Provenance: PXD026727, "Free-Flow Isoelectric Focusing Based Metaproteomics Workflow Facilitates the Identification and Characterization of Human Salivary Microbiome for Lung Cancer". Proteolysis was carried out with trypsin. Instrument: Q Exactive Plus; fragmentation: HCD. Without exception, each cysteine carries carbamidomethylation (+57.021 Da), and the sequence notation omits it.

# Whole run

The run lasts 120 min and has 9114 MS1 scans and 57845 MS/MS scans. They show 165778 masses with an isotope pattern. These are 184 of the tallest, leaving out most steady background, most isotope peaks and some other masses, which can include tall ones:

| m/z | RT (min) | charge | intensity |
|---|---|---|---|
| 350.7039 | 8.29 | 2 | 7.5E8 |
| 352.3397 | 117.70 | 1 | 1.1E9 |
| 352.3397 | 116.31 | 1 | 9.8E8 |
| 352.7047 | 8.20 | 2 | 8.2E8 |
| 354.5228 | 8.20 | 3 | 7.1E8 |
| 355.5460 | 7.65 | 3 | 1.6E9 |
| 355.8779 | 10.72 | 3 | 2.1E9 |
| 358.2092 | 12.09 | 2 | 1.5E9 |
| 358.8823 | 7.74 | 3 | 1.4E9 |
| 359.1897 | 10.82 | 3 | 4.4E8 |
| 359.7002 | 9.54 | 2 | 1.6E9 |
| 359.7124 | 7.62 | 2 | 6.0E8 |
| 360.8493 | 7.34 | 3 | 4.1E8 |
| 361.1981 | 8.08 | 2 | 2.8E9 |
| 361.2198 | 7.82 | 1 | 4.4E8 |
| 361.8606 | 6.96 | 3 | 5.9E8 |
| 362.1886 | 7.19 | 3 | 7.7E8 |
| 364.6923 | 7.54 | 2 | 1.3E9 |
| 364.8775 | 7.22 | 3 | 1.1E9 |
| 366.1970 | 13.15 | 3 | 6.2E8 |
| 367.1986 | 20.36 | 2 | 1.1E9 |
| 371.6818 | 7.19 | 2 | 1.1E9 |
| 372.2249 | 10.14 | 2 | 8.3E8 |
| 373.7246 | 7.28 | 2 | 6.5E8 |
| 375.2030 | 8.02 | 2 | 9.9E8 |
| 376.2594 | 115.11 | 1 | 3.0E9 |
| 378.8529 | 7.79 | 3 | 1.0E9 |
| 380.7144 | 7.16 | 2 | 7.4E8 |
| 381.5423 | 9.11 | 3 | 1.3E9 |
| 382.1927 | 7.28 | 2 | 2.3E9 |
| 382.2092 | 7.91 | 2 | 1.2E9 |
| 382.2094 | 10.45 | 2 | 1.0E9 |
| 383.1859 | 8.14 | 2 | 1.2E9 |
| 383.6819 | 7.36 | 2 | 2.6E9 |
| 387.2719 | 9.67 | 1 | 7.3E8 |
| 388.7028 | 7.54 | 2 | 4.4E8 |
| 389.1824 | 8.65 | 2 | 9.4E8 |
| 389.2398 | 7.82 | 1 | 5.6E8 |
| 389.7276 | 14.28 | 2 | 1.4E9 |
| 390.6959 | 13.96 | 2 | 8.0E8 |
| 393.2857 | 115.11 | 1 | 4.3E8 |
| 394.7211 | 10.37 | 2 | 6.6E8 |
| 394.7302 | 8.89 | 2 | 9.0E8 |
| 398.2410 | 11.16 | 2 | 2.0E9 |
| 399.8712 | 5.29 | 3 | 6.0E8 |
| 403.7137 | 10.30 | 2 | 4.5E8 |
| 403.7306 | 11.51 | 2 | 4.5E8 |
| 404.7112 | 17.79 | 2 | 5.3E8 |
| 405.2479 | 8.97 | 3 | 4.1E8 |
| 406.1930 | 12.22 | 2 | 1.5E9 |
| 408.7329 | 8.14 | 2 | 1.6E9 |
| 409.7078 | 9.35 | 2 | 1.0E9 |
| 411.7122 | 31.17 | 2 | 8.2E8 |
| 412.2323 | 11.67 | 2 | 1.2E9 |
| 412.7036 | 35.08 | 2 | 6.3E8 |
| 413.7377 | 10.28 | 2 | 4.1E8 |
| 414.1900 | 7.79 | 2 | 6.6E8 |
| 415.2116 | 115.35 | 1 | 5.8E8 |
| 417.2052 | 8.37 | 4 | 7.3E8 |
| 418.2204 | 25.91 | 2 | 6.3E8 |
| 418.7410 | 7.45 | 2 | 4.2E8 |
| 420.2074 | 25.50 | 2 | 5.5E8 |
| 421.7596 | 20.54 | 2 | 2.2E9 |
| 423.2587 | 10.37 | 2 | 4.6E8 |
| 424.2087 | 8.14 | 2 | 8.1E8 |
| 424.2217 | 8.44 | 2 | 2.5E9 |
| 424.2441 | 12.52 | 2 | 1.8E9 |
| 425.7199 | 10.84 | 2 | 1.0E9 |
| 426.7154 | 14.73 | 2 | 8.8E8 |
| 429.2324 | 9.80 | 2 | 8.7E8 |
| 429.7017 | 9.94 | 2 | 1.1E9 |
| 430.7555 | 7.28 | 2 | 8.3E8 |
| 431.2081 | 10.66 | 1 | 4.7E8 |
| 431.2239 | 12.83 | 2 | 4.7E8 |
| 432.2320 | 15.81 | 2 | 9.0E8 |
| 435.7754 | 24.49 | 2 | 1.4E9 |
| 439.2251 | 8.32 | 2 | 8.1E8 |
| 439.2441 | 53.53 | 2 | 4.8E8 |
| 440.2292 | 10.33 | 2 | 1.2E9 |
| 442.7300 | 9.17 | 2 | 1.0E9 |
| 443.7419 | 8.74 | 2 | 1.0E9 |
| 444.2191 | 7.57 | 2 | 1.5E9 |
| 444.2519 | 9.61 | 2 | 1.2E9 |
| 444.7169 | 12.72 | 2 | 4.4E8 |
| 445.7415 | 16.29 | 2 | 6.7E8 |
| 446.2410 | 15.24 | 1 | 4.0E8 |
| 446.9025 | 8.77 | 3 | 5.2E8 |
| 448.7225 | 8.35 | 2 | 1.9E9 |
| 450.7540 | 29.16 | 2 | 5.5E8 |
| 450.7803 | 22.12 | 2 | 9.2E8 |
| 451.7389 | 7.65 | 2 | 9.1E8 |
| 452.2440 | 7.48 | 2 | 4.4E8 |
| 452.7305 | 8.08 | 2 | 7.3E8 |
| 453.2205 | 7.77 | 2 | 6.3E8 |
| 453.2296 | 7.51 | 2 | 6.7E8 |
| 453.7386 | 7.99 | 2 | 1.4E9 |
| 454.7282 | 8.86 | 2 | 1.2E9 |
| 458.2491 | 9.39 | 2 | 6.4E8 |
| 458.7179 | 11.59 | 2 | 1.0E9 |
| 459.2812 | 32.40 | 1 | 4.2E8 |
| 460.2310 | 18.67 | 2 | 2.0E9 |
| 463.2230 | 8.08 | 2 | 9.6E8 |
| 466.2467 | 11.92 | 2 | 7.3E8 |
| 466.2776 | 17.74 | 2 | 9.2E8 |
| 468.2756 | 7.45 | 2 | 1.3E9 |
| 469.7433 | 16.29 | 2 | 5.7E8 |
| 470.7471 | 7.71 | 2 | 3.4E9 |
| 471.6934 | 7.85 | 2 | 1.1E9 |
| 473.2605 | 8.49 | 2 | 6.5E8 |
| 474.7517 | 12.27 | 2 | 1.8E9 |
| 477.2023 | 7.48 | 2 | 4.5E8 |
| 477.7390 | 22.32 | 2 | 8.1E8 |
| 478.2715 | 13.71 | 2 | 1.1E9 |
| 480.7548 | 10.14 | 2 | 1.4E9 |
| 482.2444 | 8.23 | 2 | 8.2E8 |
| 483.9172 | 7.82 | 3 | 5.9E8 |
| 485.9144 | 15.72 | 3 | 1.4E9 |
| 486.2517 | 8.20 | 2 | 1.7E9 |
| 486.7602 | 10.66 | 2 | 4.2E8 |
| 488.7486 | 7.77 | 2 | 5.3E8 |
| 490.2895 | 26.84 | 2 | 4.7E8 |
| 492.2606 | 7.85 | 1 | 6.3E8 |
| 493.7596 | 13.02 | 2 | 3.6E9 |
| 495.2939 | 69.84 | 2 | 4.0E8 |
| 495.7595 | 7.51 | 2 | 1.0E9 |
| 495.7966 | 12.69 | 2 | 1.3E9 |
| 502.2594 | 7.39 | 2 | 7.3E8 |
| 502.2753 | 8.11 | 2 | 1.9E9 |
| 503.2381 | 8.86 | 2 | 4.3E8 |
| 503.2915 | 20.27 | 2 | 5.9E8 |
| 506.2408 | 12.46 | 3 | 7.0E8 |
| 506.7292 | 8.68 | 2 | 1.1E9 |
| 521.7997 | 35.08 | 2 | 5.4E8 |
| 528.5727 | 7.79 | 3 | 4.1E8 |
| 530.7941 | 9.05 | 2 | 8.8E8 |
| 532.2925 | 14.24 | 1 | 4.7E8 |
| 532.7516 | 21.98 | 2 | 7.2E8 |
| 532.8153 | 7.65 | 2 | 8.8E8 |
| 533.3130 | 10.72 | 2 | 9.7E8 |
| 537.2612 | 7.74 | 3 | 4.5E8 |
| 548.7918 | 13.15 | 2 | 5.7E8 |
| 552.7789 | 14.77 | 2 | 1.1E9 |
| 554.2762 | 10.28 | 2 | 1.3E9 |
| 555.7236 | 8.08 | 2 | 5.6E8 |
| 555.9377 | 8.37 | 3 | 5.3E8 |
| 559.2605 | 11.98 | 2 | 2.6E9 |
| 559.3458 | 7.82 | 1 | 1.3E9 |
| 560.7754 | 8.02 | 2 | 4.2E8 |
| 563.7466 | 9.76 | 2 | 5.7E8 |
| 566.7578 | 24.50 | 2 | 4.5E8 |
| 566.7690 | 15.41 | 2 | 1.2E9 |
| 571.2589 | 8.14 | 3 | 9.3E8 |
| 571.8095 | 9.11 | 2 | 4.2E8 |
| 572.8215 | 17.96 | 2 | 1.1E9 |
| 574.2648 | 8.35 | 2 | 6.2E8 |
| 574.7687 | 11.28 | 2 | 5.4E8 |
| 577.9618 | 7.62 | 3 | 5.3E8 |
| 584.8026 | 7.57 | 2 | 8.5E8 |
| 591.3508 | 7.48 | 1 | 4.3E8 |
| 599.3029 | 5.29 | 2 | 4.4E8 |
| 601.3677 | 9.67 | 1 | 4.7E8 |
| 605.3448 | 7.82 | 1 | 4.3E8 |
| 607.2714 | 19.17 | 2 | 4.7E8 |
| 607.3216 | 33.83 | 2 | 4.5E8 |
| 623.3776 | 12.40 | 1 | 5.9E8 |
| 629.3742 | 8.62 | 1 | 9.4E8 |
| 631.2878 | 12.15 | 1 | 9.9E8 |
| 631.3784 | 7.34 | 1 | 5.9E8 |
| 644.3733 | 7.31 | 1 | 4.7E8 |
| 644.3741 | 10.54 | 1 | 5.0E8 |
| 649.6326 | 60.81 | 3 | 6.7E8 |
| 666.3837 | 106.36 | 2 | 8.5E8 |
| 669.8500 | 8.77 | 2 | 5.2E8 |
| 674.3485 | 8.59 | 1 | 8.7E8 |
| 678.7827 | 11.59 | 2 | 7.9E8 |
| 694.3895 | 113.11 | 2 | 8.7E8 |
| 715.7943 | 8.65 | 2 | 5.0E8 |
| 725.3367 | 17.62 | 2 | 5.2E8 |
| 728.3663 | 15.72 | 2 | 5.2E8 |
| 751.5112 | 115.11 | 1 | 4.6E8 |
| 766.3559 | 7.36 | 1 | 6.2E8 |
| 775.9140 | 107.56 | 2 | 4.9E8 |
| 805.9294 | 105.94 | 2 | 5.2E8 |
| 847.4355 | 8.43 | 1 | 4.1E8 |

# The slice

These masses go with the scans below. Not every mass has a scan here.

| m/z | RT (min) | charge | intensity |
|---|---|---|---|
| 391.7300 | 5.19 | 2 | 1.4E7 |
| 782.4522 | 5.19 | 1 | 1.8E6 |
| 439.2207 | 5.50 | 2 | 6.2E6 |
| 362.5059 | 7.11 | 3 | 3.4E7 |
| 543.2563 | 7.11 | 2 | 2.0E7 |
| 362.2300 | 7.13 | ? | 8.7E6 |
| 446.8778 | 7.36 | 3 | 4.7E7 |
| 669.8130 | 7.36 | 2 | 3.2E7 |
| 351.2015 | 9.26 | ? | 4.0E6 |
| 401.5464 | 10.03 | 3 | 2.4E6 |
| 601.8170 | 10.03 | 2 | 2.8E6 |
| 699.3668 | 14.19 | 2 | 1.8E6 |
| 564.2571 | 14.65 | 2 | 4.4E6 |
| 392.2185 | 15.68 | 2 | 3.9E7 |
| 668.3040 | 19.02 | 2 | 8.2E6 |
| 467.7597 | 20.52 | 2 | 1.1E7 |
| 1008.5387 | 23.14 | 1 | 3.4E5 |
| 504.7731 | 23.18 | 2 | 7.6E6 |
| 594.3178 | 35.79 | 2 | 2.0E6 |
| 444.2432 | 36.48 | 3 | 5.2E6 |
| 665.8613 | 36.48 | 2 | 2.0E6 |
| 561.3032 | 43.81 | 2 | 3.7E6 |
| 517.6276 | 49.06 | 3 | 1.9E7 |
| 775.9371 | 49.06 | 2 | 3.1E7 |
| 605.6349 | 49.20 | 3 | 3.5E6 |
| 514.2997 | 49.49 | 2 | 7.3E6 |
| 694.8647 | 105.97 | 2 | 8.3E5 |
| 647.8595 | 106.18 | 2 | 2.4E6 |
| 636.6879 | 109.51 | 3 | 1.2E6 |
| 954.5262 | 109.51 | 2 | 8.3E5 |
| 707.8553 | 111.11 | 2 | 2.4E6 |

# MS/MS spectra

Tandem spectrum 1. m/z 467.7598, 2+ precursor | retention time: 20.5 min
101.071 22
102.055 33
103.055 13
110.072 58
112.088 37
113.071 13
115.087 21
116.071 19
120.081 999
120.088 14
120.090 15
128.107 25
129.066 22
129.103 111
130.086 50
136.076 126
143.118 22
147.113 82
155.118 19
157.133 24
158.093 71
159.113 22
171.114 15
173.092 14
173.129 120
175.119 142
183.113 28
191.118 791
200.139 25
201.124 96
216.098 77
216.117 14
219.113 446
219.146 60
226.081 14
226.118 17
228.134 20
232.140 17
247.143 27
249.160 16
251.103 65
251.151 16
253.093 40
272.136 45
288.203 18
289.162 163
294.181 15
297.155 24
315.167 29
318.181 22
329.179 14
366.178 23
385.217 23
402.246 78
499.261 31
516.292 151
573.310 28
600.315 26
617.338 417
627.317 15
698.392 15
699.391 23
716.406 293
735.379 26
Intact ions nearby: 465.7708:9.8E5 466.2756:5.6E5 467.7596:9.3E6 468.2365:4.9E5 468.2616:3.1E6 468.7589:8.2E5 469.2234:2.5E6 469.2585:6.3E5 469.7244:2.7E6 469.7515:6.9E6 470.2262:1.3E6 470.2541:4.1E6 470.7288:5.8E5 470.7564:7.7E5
Ion assignments: 175.12 (y_1 +R) | 232.14 (y_2 +G) | 289.16 (y_3 +G) | 402.25 (y_4 +I) | 516.29 (y_5 +N) | 617.34 (y_6 +T) | 716.41 (y_7 +V) | 219.11 (b_2 +AF) | 318.18 (b_3 +V) | 158.09 (y_1-NH3) | 272.14 (y_3-NH3) | 385.22 (y_4-NH3) | 499.26 (y_5-NH3) | 600.32 (y_6-NH3) | 698.39 (y_7-H2O) | 191.12 (a_2) | 143.12 (int. IG-CO) | 171.11 (int. IG) | 173.13 (int. VT-CO) | 183.11 (int. VT-H2O) | 200.14 (int. NI-CO) | 201.12 (int. VT) | 216.10 (int. TN) | 219.15 (int. FV-CO) | 228.13 (int. NI) | 247.14 (int. FV) | 297.16 (int. VTN-H2O) | 315.17 (int. VTN) | 329.18 (int. TNI) | 112.09 (R-NH3 immonium) | 120.08 (F immonium)
Proposed sequence: AFVTNIGGR - confident

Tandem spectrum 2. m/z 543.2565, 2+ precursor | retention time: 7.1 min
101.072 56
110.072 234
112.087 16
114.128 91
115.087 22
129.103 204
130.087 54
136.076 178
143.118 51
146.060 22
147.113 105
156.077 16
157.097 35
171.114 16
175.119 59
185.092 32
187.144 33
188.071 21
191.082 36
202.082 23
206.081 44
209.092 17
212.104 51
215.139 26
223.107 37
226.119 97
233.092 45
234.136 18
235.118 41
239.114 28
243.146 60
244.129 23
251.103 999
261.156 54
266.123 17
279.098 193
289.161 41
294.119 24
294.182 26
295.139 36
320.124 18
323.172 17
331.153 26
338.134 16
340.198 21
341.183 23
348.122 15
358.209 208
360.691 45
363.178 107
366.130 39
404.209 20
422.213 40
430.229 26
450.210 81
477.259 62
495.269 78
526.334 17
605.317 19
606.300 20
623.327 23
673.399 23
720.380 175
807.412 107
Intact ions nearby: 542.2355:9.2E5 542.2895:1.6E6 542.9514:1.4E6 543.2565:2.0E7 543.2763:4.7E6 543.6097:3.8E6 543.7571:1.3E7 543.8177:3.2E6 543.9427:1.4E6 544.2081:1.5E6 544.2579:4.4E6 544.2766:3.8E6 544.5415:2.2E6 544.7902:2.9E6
Ion assignments: 147.11 (y_1 +K) | 261.16 (y_2 +N) | 358.21 (y_3 +P) | 495.27 (y_4 +H) | 623.33 (y_5 +Q) | 720.38 (y_6 +P) | 360.69 (y_6++) | 807.41 (y_7 +S) | 404.21 (y_7++) | 279.10 (b_2 +DY) | 366.13 (b_3 +S) | 129.10 (y_1-H2O) | 130.09 (y_1-NH3) | 243.15 (y_2-H2O) | 244.13 (y_2-NH3) | 340.20 (y_3-H2O) | 341.18 (y_3-NH3) | 477.26 (y_4-H2O) | 606.30 (y_5-NH3) | 348.12 (b_3-H2O) | 251.10 (a_2) | 338.13 (a_3) | 157.10 (int. SP-CO) | 185.09 (int. SP) | 212.10 (int. PN) | 226.12 (int. PQ) | 235.12 (int. HP) | 266.12 (int. QH) | 363.18 (int. PQH) | 450.21 (int. SPQH) | 101.07 (Q immonium) | 110.07 (H immonium) | 136.08 (Y immonium)
Proposed sequence: DYSPQHPNK - confident

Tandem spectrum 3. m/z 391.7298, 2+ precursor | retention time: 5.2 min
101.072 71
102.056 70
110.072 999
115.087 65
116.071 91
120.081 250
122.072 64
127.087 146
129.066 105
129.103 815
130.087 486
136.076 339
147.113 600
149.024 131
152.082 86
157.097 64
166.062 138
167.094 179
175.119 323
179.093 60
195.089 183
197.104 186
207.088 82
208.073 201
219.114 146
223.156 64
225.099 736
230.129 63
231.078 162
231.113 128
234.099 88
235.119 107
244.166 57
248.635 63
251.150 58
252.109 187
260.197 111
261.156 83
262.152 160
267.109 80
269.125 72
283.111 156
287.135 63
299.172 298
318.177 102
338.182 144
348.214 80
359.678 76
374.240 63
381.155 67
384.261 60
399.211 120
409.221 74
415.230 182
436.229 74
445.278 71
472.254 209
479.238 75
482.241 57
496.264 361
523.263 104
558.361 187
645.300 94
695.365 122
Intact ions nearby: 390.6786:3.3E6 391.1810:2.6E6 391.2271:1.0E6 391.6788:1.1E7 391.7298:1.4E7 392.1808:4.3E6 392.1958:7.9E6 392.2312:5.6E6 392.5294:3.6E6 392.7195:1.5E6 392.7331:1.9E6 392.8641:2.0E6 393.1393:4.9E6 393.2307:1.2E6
Ion assignments: 147.11 (y_1 +K) | 260.20 (y_2 +I) | 374.24 (y_3 +N) | 445.28 (y_4 +A) | 558.36 (y_5 +L) | 348.21 (y_6++ +H) | 225.10 (b_2 +SH) | 338.18 (b_3 +L) | 409.22 (b_4 +A) | 523.26 (b_5 +N) | 129.10 (y_1-H2O) | 130.09 (y_1-NH3) | 207.09 (b_2-H2O) | 197.10 (a_2) | 299.17 (int. LAN) | 436.23 (int. HLAN) | 110.07 (H immonium)
Proposed sequence: SHLANIK - confident

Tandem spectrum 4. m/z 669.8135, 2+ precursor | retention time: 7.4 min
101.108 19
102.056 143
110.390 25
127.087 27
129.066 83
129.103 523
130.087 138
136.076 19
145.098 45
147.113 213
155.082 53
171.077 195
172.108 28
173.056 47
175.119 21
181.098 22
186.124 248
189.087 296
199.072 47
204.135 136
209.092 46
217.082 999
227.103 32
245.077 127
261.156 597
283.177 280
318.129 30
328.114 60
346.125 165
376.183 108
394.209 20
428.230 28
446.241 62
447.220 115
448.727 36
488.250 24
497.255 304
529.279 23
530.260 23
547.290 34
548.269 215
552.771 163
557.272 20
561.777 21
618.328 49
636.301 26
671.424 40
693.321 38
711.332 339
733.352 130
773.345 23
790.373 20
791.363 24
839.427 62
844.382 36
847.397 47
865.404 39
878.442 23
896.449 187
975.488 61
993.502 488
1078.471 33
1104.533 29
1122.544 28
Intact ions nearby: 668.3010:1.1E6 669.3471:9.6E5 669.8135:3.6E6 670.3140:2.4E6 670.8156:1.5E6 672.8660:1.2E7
Ion assignments: 147.11 (y_1 +K) | 204.14 (y_2 +G) | 261.16 (y_3 +G) | 376.18 (y_4 +D) | 447.22 (y_5 +A) | 548.27 (y_6 +T) | 711.33 (y_7 +Y) | 839.43 (y_8 +K) | 896.45 (y_9 +G) | 448.73 (y_9++) | 993.50 (y_10 +P) | 497.26 (y_10++) | 1122.54 (y_11 +E) | 561.78 (y_11++) | 217.08 (b_2 +TD) | 346.13 (b_3 +E) | 791.36 (b_7) | 1078.47 (b_10 +TAD) | 129.10 (y_1-H2O) | 130.09 (y_1-NH3) | 186.12 (y_2-H2O) | 530.26 (y_6-H2O) | 693.32 (y_7-H2O) | 878.44 (y_9-H2O) | 975.49 (y_10-H2O) | 488.25 (y_10-H2O++) | 1104.53 (y_11-H2O) | 552.77 (y_11-H2O++) | 199.07 (b_2-H2O) | 328.11 (b_3-H2O) | 773.35 (b_7-H2O) | 189.09 (a_2) | 318.13 (a_3) | 127.09 (int. PG-CO) | 155.08 (int. PG) | 173.06 (int. DG) | 209.09 (int. EP-H2O) | 227.10 (int. EP) | 245.08 (int. DE) | 283.18 (int. PGK) | 446.24 (int. PGKY) | 547.29 (int. PGKYT) | 618.33 (int. PGKYTA) | 101.11 (K immonium) | 102.06 (E immonium) | 136.08 (Y immonium)
Proposed sequence: TDEPGKYTADGGK - confident

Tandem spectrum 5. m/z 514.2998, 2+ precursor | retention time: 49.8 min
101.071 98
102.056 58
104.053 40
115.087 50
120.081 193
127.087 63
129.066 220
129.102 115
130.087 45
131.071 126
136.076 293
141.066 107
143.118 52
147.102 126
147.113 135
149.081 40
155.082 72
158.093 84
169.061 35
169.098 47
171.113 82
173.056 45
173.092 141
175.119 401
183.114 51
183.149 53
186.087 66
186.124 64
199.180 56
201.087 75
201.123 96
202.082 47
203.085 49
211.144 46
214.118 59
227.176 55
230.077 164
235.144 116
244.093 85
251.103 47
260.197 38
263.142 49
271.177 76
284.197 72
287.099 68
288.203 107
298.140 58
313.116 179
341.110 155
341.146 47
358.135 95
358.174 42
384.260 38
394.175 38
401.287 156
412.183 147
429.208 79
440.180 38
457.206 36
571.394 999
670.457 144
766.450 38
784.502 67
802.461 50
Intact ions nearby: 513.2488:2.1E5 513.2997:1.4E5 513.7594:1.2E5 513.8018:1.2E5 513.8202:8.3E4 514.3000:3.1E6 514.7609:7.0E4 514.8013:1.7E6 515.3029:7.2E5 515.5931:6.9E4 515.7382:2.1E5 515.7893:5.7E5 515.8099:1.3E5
Ion assignments: 175.12 (y_1 +R) | 288.20 (y_2 +L) | 401.29 (y_3 +L) | 571.39 (y_5 +GL) | 670.46 (y_6 +V) | 784.50 (y_7 +N) | 129.07 (b_2 +AG) | 244.09 (b_3 +D) | 358.14 (b_4 +N) | 457.21 (b_5 +V) | 158.09 (y_1-NH3) | 271.18 (y_2-NH3) | 384.26 (y_3-NH3) | 341.11 (b_4-NH3) | 440.18 (b_5-NH3) | 101.07 (a_2) | 429.21 (a_5) | 143.12 (int. GL-CO) | 171.11 (int. GL) | 173.06 (int. GD) | 186.12 (int. NV-CO) | 199.18 (int. LL-CO) | 202.08 (int. DN-CO) | 214.12 (int. NV) | 227.18 (int. LL) | 230.08 (int. DN) | 284.20 (int. GLL) | 287.10 (int. GDN)
Proposed sequence: AGDNVGLLLR - confident

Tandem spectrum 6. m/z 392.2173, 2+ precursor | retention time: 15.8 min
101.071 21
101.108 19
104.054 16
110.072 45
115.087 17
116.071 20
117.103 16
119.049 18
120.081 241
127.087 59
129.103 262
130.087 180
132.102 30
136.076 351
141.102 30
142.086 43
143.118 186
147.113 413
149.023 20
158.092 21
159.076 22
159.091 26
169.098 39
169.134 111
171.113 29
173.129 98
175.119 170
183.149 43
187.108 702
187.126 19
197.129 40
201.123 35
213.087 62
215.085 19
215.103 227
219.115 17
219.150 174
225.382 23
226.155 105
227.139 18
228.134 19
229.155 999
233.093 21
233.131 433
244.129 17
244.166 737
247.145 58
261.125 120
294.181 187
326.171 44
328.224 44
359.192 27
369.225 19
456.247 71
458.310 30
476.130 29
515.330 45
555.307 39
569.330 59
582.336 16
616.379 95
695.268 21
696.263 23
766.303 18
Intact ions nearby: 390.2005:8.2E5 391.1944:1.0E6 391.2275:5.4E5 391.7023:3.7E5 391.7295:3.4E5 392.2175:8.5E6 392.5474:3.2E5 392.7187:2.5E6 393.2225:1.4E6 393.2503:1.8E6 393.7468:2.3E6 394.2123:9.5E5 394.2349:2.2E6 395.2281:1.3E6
Ion assignments: 147.11 (y_1 +K) | 244.17 (y_2 +P) | 359.19 (y_3 +D) | 456.25 (y_4 +P) | 569.33 (y_5 +L) | 215.10 (b_2 +DV) | 129.10 (y_1-H2O) | 130.09 (y_1-NH3) | 226.16 (y_2-H2O) | 227.14 (y_2-NH3) | 187.11 (a_2) | 326.17 (int. LPD) | 101.11 (K immonium)
Proposed sequence: DVLPDPK - confident

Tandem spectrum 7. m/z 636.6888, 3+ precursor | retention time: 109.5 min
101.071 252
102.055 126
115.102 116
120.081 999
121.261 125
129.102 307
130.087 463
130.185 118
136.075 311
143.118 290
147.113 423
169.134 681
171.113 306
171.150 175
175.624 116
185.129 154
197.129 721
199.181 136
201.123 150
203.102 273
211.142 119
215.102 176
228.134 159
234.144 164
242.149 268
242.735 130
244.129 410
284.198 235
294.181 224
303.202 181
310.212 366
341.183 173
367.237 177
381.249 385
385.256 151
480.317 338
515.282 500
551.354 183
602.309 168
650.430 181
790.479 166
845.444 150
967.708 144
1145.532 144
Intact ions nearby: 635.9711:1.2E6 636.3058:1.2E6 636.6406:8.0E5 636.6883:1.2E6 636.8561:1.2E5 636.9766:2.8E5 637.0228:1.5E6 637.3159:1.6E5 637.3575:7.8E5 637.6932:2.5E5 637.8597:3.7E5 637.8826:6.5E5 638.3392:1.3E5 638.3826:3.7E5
Ion assignments: 147.11 (y_1 +K) | 303.20 (y_3 +GV) | 515.28 (y_5 +PD) | 602.31 (y_6 +S) | 1145.53 (y_11) | 171.11 (b_2 +LG) | 284.20 (b_3 +I) | 381.25 (b_4 +P) | 480.32 (b_5 +V) | 129.10 (y_1-H2O) | 130.09 (y_1-NH3) | 143.12 (a_2) | 310.21 (int. IPV) | 367.24 (int. GIPV)
Proposed sequence: LGIPVIAVVDTNNSPDGVK - confident

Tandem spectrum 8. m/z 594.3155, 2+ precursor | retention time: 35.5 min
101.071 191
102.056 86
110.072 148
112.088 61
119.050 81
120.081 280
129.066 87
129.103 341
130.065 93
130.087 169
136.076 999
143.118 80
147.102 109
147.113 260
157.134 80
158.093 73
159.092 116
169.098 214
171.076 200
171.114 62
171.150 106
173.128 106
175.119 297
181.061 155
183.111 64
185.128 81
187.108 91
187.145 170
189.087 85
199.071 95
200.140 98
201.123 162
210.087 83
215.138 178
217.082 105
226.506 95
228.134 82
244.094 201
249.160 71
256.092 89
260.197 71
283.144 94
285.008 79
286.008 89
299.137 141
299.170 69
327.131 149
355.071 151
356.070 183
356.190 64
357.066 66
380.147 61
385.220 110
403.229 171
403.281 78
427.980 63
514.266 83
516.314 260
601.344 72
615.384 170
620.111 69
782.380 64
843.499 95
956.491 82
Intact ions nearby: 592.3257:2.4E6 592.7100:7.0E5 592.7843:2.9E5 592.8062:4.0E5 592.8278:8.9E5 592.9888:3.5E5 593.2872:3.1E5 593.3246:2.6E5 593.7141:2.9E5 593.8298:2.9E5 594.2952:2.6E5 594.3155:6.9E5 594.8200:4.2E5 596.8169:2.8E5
Ion assignments: -
Proposed sequence: none found

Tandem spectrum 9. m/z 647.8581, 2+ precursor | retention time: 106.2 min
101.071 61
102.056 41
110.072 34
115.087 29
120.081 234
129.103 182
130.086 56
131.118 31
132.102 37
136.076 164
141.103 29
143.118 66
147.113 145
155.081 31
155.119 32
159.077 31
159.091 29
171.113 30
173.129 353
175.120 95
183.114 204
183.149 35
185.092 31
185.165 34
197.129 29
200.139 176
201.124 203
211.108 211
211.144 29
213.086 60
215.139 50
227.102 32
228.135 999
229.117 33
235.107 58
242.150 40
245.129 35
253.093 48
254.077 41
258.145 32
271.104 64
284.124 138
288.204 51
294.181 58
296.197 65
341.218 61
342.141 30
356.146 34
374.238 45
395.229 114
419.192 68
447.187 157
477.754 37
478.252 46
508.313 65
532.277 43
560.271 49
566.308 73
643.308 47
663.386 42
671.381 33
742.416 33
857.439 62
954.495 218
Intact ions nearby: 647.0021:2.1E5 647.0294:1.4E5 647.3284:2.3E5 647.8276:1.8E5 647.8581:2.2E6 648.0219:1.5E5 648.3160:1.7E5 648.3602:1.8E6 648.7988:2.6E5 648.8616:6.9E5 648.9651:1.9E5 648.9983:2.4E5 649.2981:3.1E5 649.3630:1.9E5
Ion assignments: 147.11 (y_1 +K) | 294.18 (y_2 +F) | 395.23 (y_3 +T) | 508.31 (y_4 +I) | 671.38 (y_5 +Y) | 742.42 (y_6 +A) | 857.44 (y_7 +D) | 954.50 (y_8 +P) | 477.75 (y_8++) | 228.14 (b_2 +LN) | 341.22 (b_3 +L) | 129.10 (y_1-H2O) | 130.09 (y_1-NH3) | 211.11 (b_2-NH3) | 200.14 (a_2) | 183.15 (int. LP-CO) | 185.09 (int. PD-CO) | 197.13 (int. IT-H2O) | 211.14 (int. LP) | 213.09 (int. PD) | 215.14 (int. IT) | 235.11 (int. AY) | 284.12 (int. PDA) | 447.19 (int. PDAY) | 560.27 (int. PDAYI) | 120.08 (F immonium) | 136.08 (Y immonium)
Proposed sequence: LNLPDAYITFK - confident

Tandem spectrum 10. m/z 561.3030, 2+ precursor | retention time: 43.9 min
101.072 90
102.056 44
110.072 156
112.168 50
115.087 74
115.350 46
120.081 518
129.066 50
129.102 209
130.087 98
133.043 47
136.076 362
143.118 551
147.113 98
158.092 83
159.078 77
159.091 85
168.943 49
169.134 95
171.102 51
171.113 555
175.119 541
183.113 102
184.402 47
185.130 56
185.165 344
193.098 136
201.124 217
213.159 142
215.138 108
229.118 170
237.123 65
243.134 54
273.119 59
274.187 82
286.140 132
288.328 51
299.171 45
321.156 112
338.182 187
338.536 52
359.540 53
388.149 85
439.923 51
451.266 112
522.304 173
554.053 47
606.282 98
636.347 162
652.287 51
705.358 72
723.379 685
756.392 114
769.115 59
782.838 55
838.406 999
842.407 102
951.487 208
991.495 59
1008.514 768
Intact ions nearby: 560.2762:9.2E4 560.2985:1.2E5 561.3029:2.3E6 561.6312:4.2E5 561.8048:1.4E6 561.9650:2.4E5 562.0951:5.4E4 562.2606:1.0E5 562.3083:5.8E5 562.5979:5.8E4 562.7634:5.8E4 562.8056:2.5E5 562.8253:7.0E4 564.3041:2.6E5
Ion assignments: 175.12 (y_1 +R) | 338.18 (y_2 +Y) | 451.27 (y_3 +L) | 522.30 (y_4 +A) | 636.35 (y_5 +N) | 723.38 (y_6 +S) | 838.41 (y_7 +D) | 951.49 (y_8 +I) | 1008.51 (y_9 +G) | 171.11 (b_2 +IG) | 158.09 (y_1-NH3) | 321.16 (y_2-NH3) | 143.12 (a_2) | 185.13 (int. AL) | 201.12 (int. ID-CO) | 229.12 (int. ID) | 273.12 (int. SNA) | 286.14 (int. GID) | 299.17 (int. NAL) | 388.15 (int. DSNA) | 136.08 (Y immonium)
Proposed sequence: IGIDSNALYR - confident

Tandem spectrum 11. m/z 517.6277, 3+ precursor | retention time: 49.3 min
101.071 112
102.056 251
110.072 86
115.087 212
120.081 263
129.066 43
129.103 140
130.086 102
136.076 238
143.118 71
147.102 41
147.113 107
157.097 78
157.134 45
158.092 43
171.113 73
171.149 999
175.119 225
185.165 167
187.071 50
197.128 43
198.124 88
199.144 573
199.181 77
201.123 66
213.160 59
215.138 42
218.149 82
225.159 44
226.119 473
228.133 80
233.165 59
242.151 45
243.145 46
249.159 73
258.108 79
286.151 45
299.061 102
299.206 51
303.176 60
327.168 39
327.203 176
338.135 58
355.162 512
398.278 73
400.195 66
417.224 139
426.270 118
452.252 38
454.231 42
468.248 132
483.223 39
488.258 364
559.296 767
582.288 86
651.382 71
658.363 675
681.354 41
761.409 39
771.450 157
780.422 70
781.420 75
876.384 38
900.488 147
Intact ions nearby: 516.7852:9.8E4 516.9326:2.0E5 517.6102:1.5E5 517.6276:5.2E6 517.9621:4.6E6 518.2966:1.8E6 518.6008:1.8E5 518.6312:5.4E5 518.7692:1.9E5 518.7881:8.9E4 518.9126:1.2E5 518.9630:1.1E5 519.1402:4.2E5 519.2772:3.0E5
Ion assignments: 175.12 (y_1 +R) | 303.18 (y_2 +Q) | 417.22 (y_3 +N) | 488.26 (y_4 +A) | 559.30 (y_5 +A) | 658.36 (y_6 +V) | 771.45 (y_7 +I) | 900.49 (y_8 +E) | 199.14 (b_2 +VV) | 426.27 (b_5 +VGA) | 651.38 (b_7 +PQ) | 780.42 (b_8 +E) | 158.09 (y_1-NH3) | 286.15 (y_2-NH3) | 400.20 (y_3-NH3) | 171.15 (a_2) | 398.28 (a_5) | 129.07 (int. GA) | 129.10 (int. VG-CO) | 143.12 (int. VA-CO) | 157.10 (int. VG) | 171.11 (int. VA) | 185.17 (int. IV-CO) | 198.12 (int. PQ-CO) | 213.16 (int. IV) | 226.12 (int. PQ) | 228.13 (int. VGA) | 242.15 (int. VAA) | 258.11 (int. QE) | 327.20 (int. VVGA) | 355.16 (int. PQE) | 468.25 (int. PQEI) | 101.07 (Q immonium) | 102.06 (E immonium)
Proposed sequence: VVVGAPQEIVAANQR - confident

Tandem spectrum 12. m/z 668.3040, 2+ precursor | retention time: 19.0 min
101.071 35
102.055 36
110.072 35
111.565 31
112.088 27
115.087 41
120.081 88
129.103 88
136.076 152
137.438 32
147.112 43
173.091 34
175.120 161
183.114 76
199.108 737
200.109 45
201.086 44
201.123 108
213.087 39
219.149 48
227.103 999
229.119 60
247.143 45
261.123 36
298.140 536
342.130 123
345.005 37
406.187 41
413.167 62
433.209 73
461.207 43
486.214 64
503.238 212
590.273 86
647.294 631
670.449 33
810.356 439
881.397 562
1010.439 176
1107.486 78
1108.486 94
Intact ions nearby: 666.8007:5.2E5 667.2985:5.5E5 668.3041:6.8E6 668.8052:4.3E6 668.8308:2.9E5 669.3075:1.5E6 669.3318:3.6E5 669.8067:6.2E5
Ion assignments: 175.12 (y_1 +R) | 406.19 (y_3 +CA) | 503.24 (y_4 +P) | 590.27 (y_5 +S) | 647.29 (y_6 +G) | 810.36 (y_7 +Y) | 881.40 (y_8 +A) | 1010.44 (y_9 +E) | 1107.49 (y_10 +P) | 229.12 (b_2 +LD) | 486.21 (y_4-NH3) | 201.12 (a_2) | 173.09 (int. EA-CO) | 199.11 (int. PE-CO) | 201.09 (int. EA) | 213.09 (int. DP) | 227.10 (int. PE) | 298.14 (int. PEA) | 342.13 (int. DPE) | 413.17 (int. DPEA) | 461.21 (int. PEAY) | 102.06 (E immonium) | 112.09 (R-NH3 immonium) | 136.08 (Y immonium) | 200.11 (int. PE-CO 13C) | 1108.49 (y_10 13C)
Proposed sequence: LDPEAYGSPCAR - confident

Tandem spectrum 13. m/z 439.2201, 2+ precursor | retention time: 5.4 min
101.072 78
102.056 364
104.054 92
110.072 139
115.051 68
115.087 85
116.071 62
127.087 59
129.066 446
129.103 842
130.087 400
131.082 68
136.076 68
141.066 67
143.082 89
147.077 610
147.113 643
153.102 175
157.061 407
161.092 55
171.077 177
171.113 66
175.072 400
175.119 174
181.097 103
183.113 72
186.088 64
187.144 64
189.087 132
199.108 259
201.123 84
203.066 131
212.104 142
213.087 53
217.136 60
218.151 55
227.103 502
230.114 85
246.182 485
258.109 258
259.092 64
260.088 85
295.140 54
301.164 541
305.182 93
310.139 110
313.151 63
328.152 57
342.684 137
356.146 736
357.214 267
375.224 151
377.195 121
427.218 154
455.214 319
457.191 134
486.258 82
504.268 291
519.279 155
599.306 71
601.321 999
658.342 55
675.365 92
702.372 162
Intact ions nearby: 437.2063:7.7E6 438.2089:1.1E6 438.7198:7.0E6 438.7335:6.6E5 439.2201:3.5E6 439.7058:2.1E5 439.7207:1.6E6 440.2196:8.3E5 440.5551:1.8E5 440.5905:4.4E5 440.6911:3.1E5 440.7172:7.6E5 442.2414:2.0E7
Ion assignments: 147.11 (y_1 +K) | 218.15 (y_2 +A) | 305.18 (y_3 +S) | 519.28 (y_5 +VD) | 675.37 (y_7 +GV) | 203.07 (b_2 +SD) | 260.09 (b_3 +G) | 129.10 (y_1-H2O) | 130.09 (y_1-NH3) | 201.12 (y_2-NH3) | 601.32 (y_6-NH3) | 301.16 (y_6-NH3++) | 658.34 (y_7-NH3) | 175.07 (a_2)
Proposed sequence: SDGVVDSAK - fairly confident; or SSTPEEVK isolated at M+1 - doubtful

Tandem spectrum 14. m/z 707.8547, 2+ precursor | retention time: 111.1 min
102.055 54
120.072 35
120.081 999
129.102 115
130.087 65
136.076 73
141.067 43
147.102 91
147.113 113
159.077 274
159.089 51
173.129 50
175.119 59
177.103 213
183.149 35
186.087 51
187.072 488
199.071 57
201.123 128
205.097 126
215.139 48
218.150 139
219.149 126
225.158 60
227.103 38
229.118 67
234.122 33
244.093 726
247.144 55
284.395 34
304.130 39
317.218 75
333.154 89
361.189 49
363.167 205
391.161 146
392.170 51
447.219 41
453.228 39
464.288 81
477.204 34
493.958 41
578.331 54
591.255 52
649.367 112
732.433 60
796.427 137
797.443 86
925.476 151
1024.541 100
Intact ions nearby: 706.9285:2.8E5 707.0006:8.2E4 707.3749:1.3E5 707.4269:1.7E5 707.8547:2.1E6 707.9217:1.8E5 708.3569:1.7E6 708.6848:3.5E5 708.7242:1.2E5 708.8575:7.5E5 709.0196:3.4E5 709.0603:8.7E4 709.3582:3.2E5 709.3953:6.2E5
Ion assignments: 147.11 (y_1 +K) | 218.15 (y_2 +A) | 317.22 (y_3 +V) | 464.29 (y_4 +F) | 578.33 (y_5 +N) | 649.37 (y_6 +A) | 796.43 (y_7 +F) | 925.48 (y_8 +E) | 1024.54 (y_9 +V) | 187.07 (b_2 +DA) | 244.09 (b_3 +G) | 391.16 (b_4 +F) | 129.10 (y_1-H2O) | 130.09 (y_1-NH3) | 201.12 (y_2-NH3) | 159.08 (a_2) | 363.17 (a_4) | 177.10 (int. GF-CO) | 186.09 (int. AN) | 205.10 (int. GF) | 219.15 (int. FV-CO) | 229.12 (int. VE) | 247.14 (int. FV) | 333.15 (int. FAN) | 361.19 (int. NFV) | 447.22 (int. VEFA) | 102.06 (E immonium) | 120.08 (F immonium) | 392.17 (b_4 13C) | 797.44 (y_7 13C)
Proposed sequence: DAGFVEFANFVAK - confident

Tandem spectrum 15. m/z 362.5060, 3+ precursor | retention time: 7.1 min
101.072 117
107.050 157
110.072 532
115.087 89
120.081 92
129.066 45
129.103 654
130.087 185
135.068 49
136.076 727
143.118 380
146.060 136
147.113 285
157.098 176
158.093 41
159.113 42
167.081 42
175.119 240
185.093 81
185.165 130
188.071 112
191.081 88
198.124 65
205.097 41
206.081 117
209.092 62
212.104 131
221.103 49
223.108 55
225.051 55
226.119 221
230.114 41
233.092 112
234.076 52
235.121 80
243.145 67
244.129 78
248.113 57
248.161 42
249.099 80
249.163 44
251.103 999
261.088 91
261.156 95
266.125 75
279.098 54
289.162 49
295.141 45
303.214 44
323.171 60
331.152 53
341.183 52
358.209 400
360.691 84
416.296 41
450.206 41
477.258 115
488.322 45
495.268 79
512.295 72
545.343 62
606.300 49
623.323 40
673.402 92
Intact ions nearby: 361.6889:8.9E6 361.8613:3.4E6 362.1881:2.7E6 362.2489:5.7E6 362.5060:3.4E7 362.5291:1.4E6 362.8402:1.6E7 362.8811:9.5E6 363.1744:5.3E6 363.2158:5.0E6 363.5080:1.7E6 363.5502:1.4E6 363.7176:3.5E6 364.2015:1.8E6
Same neutral mass as scan 2, at another charge and at about the same time. Shared peaks include scan 2's b_2, y_1, y_2, y_3, y_4, y_5 and y_6++.
Ion assignments: 147.11 (y_1 +K) | 261.16 (y_2 +N) | 358.21 (y_3 +P) | 495.27 (y_4 +H) | 623.32 (y_5 +Q) | 360.69 (y_6++ +P) | 279.10 (b_2 +DY) | 129.10 (y_1-H2O) | 130.09 (y_1-NH3) | 243.15 (y_2-H2O) | 244.13 (y_2-NH3) | 341.18 (y_3-NH3) | 477.26 (y_4-H2O) | 606.30 (y_5-NH3) | 261.09 (b_2-H2O) | 251.10 (a_2) | 157.10 (int. SP-CO) | 167.08 (int. SP-H2O) | 185.09 (int. SP) | 198.12 (int. PQ-CO) | 212.10 (int. PN) | 226.12 (int. PQ) | 235.12 (int. HP) | 266.13 (int. QH) | 450.21 (int. SPQH) | 101.07 (Q immonium) | 110.07 (H immonium) | 136.08 (Y immonium)
Proposed sequence: DYSPQHPNK - confident

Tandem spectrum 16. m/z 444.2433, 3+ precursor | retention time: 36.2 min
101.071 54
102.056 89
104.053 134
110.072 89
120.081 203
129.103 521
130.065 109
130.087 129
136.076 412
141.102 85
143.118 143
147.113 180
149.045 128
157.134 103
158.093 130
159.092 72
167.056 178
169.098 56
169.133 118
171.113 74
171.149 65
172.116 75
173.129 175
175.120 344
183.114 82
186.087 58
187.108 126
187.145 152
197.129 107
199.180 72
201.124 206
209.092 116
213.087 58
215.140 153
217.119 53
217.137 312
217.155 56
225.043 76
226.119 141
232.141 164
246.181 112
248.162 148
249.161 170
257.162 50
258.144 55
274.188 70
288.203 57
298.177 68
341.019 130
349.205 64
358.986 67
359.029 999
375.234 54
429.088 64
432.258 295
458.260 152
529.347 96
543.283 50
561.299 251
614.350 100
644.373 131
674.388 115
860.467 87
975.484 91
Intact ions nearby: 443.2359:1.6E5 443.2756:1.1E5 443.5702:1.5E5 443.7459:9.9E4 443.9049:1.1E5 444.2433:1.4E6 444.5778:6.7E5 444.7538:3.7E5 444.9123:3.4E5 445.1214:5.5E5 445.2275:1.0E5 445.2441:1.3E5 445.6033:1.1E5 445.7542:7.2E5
Ion assignments: 175.12 (y_1 +R) | 274.19 (y_2 +V) | 375.23 (y_3 +T) | 432.26 (y_4 +G) | 561.30 (y_5 +E) | 674.39 (y_6 +L) | 860.47 (y_7 +W) | 975.48 (y_8 +D) | 158.09 (y_1-NH3) | 257.16 (y_2-NH3) | 543.28 (y_5-H2O) | 102.06 (E immonium) | 159.09 (W immonium)
Proposed sequence: INKDWLEGTVR - confident

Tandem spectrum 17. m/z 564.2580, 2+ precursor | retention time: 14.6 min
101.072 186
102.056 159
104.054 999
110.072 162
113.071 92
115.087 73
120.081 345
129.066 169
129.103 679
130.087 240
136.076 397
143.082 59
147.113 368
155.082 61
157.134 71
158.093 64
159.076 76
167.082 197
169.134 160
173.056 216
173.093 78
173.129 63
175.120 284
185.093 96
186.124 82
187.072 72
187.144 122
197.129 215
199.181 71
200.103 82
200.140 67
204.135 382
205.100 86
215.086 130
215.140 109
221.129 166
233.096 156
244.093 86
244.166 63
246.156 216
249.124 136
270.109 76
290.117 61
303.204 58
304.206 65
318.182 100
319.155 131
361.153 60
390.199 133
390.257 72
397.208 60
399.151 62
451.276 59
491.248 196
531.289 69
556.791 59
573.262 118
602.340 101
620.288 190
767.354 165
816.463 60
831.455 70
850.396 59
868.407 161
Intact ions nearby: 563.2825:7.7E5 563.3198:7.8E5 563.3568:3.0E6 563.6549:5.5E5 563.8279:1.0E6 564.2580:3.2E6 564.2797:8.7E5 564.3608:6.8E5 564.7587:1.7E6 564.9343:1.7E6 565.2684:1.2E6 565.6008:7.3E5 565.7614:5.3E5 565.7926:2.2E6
Ion assignments: 147.11 (y_1 +K) | 204.14 (y_2 +G) | 390.20 (y_4 +AD) | 491.25 (y_5 +T) | 620.29 (y_6 +E) | 767.35 (y_7 +F) | 868.41 (y_8 +T) | 129.07 (b_2 +AG) | 361.15 (b_4 +MT) | 129.10 (y_1-H2O) | 130.09 (y_1-NH3) | 186.12 (y_2-H2O) | 850.40 (y_8-H2O) | 101.07 (a_2) | 244.09 (int. ADG) | 290.12 (int. GMT) | 102.06 (E immonium) | 104.05 (M immonium) | 120.08 (F immonium)
Proposed sequence: AGMTFETADGK - confident

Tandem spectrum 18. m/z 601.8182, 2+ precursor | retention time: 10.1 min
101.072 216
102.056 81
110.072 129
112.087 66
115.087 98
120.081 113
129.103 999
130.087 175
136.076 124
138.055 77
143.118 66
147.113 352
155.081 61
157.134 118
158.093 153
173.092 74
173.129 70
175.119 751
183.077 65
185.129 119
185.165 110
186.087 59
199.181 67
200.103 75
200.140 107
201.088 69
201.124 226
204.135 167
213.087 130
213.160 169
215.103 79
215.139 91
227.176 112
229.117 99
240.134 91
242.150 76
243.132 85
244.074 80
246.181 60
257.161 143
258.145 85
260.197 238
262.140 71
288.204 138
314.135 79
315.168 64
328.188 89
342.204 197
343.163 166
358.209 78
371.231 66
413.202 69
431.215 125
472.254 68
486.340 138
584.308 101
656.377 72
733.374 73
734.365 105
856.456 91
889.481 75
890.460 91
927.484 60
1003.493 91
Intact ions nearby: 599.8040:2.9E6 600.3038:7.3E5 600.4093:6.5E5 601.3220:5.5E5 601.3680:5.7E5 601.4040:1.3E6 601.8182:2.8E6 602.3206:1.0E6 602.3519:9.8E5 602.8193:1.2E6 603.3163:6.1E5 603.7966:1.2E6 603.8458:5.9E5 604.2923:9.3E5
Ion assignments: 147.11 (y_1 +K) | 204.14 (y_2 +G) | 1003.49 (y_9) | 200.14 (b_2 +AK) | 315.17 (b_3 +D) | 129.10 (y_1-H2O) | 130.09 (y_1-NH3) | 102.06 (E immonium)
Proposed sequence: AKDDVIEVEGK - fairly confident

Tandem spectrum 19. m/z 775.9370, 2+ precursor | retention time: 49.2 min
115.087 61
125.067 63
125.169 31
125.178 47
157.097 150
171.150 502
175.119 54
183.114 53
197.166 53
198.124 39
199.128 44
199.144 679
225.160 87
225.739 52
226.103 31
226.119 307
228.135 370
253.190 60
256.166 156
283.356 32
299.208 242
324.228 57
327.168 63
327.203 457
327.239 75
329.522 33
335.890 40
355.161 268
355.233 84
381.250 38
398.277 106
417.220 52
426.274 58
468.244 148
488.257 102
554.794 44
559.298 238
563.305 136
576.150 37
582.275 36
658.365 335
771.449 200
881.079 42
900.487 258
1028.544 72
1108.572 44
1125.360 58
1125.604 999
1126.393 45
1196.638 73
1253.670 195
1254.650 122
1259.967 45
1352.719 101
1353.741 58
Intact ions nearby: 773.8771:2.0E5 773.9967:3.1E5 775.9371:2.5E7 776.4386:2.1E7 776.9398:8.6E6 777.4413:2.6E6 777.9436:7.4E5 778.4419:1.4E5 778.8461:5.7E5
Same neutral mass as scan 11, at another charge and at about the same time. The peaks in common include scan 11's b_5, y_1, y_3, y_4, y_5, y_6, y_7 and y_8.
Ion assignments: 175.12 (y_1 +R) | 417.22 (y_3 +NQ) | 488.26 (y_4 +A) | 559.30 (y_5 +A) | 658.37 (y_6 +V) | 771.45 (y_7 +I) | 900.49 (y_8 +E) | 1028.54 (y_9 +Q) | 1125.60 (y_10 +P) | 563.31 (y_10++) | 1196.64 (y_11 +A) | 1253.67 (y_12 +G) | 1352.72 (y_13 +V) | 199.14 (b_2 +VV) | 355.23 (b_4 +VG) | 426.27 (b_5 +A) | 1108.57 (y_10-NH3) | 554.79 (y_10-NH3++) | 171.15 (a_2) | 327.24 (a_4) | 398.28 (a_5) | 157.10 (int. VG) | 198.12 (int. PQ-CO) | 226.12 (int. PQ) | 228.14 (int. VGA) | 256.17 (int. VVG) | 327.20 (int. VVGA) | 355.16 (int. PQE) | 468.24 (int. PQEI) | 1353.74 (y_13 13C)
Proposed sequence: VVVGAPQEIVAANQR - confident

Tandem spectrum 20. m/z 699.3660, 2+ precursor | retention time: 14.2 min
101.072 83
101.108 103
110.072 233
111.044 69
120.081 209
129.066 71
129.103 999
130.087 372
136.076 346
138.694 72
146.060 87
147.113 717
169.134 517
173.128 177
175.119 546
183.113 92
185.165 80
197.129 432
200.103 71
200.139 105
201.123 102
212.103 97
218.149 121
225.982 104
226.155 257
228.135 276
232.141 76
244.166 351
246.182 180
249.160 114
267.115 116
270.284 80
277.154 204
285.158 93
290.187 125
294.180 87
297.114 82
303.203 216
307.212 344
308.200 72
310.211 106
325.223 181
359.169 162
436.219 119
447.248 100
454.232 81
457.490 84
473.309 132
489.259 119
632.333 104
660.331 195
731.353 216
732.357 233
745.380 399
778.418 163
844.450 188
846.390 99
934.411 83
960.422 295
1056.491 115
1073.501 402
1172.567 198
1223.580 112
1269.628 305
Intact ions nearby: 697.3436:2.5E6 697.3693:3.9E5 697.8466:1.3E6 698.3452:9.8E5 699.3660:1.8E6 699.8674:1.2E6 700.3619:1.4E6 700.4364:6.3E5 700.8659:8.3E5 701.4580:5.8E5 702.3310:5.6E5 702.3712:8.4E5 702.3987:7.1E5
Ion assignments: 175.12 (y_1 +R) | 232.14 (y_2 +G) | 489.26 (y_4 +WA) | 731.35 (y_6 +QN) | 846.39 (y_7 +D) | 960.42 (y_8 +N) | 1073.50 (y_9 +L) | 1172.57 (y_10 +V) | 1269.63 (y_11 +P) | 226.16 (b_2 +KP) | 325.22 (b_3 +V) | 1056.49 (y_9-NH3) | 307.21 (b_3-H2O) | 308.20 (b_3-NH3) | 778.42 (b_7-NH3) | 101.11 (a_1) | 310.21 (int. PVL) | 101.07 (Q immonium)
Proposed sequence: KPVLNDQNWAGR - fairly confident

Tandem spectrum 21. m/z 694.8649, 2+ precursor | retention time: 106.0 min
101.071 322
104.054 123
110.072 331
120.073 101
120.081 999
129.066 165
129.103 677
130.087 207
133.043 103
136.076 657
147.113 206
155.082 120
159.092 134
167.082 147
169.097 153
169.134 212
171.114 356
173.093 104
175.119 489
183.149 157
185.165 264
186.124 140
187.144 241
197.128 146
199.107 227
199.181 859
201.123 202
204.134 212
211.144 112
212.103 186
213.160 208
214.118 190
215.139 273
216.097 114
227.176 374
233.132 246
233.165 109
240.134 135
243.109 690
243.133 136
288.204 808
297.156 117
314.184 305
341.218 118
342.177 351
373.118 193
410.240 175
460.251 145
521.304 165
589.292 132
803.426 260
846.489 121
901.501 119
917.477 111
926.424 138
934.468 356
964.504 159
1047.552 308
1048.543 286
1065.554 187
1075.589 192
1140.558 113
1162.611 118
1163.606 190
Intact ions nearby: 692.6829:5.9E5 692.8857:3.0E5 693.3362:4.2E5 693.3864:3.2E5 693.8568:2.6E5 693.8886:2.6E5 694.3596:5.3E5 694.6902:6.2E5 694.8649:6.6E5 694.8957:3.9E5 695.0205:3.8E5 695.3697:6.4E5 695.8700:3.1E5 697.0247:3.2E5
Ion assignments: 175.12 (y_1 +R) | 288.20 (y_2 +I) | 460.25 (y_4 +GD) | 589.29 (y_5 +E) | 803.43 (y_7 +TL) | 934.47 (y_8 +M) | 1047.55 (y_9 +L) | 129.07 (b_2 +AG) | 243.11 (b_3 +N) | 342.18 (b_4 +V) | 101.07 (a_2) | 314.18 (a_4) | 104.05 (M immonium) | 1048.54 (y_9 13C)
Proposed sequence: AGNVLMTLEGDIR - confident

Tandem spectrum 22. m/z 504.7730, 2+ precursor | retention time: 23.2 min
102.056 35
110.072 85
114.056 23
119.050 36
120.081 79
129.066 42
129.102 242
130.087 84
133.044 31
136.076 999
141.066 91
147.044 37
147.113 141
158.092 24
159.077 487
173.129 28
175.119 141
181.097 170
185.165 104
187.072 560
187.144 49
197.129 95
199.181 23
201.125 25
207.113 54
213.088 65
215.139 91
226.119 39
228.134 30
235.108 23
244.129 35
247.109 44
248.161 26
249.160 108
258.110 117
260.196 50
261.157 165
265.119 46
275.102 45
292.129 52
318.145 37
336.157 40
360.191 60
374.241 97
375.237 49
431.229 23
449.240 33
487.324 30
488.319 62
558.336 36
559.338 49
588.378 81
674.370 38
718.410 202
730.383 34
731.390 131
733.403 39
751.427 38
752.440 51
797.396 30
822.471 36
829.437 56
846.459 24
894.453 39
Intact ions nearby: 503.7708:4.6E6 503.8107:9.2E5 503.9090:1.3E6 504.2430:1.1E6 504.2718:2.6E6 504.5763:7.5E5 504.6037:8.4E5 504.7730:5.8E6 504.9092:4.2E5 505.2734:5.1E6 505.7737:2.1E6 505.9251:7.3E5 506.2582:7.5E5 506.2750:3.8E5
Ion assignments: 147.11 (y_1 +K) | 261.16 (y_2 +N) | 374.24 (y_3 +I) | 487.32 (y_4 +I) | 588.38 (y_5 +T) | 751.43 (y_6 +Y) | 822.47 (y_7 +A) | 187.07 (b_2 +DA) | 258.11 (b_3 +A) | 129.10 (y_1-H2O) | 130.09 (y_1-NH3) | 244.13 (y_2-NH3) | 730.38 (b_7-H2O) | 159.08 (a_2) | 187.14 (int. TI-CO) | 197.13 (int. TI-H2O) | 207.11 (int. AY-CO) | 215.14 (int. TI) | 228.13 (int. IN) | 235.11 (int. AY) | 247.11 (int. YT-H2O) | 265.12 (int. YT) | 318.15 (int. AYT-H2O) | 336.16 (int. AYT) | 449.24 (int. AYTI) | 136.08 (Y immonium) | 375.24 (y_3 13C)
Proposed sequence: DAAYTIINK - confident

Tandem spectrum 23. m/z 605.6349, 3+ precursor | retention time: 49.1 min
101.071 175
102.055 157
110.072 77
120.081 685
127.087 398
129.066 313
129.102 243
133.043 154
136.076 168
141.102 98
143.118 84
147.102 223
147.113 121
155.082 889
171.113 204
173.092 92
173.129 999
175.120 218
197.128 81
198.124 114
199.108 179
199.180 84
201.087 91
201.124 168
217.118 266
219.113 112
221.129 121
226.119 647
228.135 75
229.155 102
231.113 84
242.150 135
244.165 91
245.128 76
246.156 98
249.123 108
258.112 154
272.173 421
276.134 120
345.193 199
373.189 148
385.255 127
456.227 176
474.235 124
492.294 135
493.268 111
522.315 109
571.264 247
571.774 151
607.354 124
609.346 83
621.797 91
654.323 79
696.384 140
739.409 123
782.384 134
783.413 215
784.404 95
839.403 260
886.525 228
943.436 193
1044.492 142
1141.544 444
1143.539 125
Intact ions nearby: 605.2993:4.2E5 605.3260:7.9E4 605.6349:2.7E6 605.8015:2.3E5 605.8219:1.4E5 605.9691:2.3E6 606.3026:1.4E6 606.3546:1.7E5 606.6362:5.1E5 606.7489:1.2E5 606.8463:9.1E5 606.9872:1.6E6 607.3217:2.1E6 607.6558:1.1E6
Ion assignments: 175.12 (y_1 +R) | 272.17 (y_2 +P) | 385.26 (y_3 +L) | 522.32 (y_4 +H) | 609.35 (y_5 +S) | 696.38 (y_6 +S) | 783.41 (y_7 +S) | 943.44 (y_8 +C) | 1044.49 (y_9 +T) | 1141.54 (y_10 +P) | 621.80 (y_11++ +T) | 201.12 (b_2 +SL) | 173.13 (a_2) | 226.12 (int. PGA) | 276.13 (int. GAF) | 373.19 (int. PGAF) | 474.24 (int. PGAFT) | 110.07 (H immonium) | 120.08 (F immonium) | 133.04 (C(cam) immonium) | 784.40 (y_7 13C)
Proposed sequence: SLPGAFTPTCSSSHLPR - confident

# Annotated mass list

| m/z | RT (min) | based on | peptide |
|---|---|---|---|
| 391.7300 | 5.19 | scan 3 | SHLANIK |
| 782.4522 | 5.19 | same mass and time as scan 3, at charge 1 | SHLANIK |
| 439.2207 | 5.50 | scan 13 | SDGVVDSAK |
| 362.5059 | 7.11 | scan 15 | DYSPQHPNK |
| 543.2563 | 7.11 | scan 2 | DYSPQHPNK |
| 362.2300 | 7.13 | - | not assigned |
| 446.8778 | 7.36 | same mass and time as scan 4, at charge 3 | TDEPGKYTADGGK |
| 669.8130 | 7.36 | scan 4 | TDEPGKYTADGGK |
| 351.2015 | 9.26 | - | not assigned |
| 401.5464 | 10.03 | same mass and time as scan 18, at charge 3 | AKDDVIEVEGK |
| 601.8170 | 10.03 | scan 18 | AKDDVIEVEGK |
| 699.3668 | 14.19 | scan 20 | KPVLNDQNWAGR |
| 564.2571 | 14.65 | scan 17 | AGMTFETADGK |
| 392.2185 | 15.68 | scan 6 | DVLPDPK |
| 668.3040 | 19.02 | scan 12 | LDPEAYGSPCAR |
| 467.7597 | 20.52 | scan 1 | AFVTNIGGR |
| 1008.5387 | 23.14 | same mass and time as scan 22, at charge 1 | DAAYTIINK |
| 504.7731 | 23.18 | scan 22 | DAAYTIINK |
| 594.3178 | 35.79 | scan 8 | not assigned |
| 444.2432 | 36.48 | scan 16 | INKDWLEGTVR |
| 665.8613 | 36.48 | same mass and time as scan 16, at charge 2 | INKDWLEGTVR |
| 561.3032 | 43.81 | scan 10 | IGIDSNALYR |
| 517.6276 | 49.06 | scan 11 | VVVGAPQEIVAANQR |
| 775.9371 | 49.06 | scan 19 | VVVGAPQEIVAANQR |
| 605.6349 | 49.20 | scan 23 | SLPGAFTPTCSSSHLPR |
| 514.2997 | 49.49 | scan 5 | AGDNVGLLLR |
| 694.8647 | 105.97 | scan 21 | AGNVLMTLEGDIR |
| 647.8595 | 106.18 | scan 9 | LNLPDAYITFK |
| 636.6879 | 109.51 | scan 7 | LGIPVIAVVDTNNSPDGVK |
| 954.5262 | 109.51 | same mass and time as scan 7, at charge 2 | LGIPVIAVVDTNNSPDGVK |
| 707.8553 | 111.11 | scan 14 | DAGFVEFANFVAK |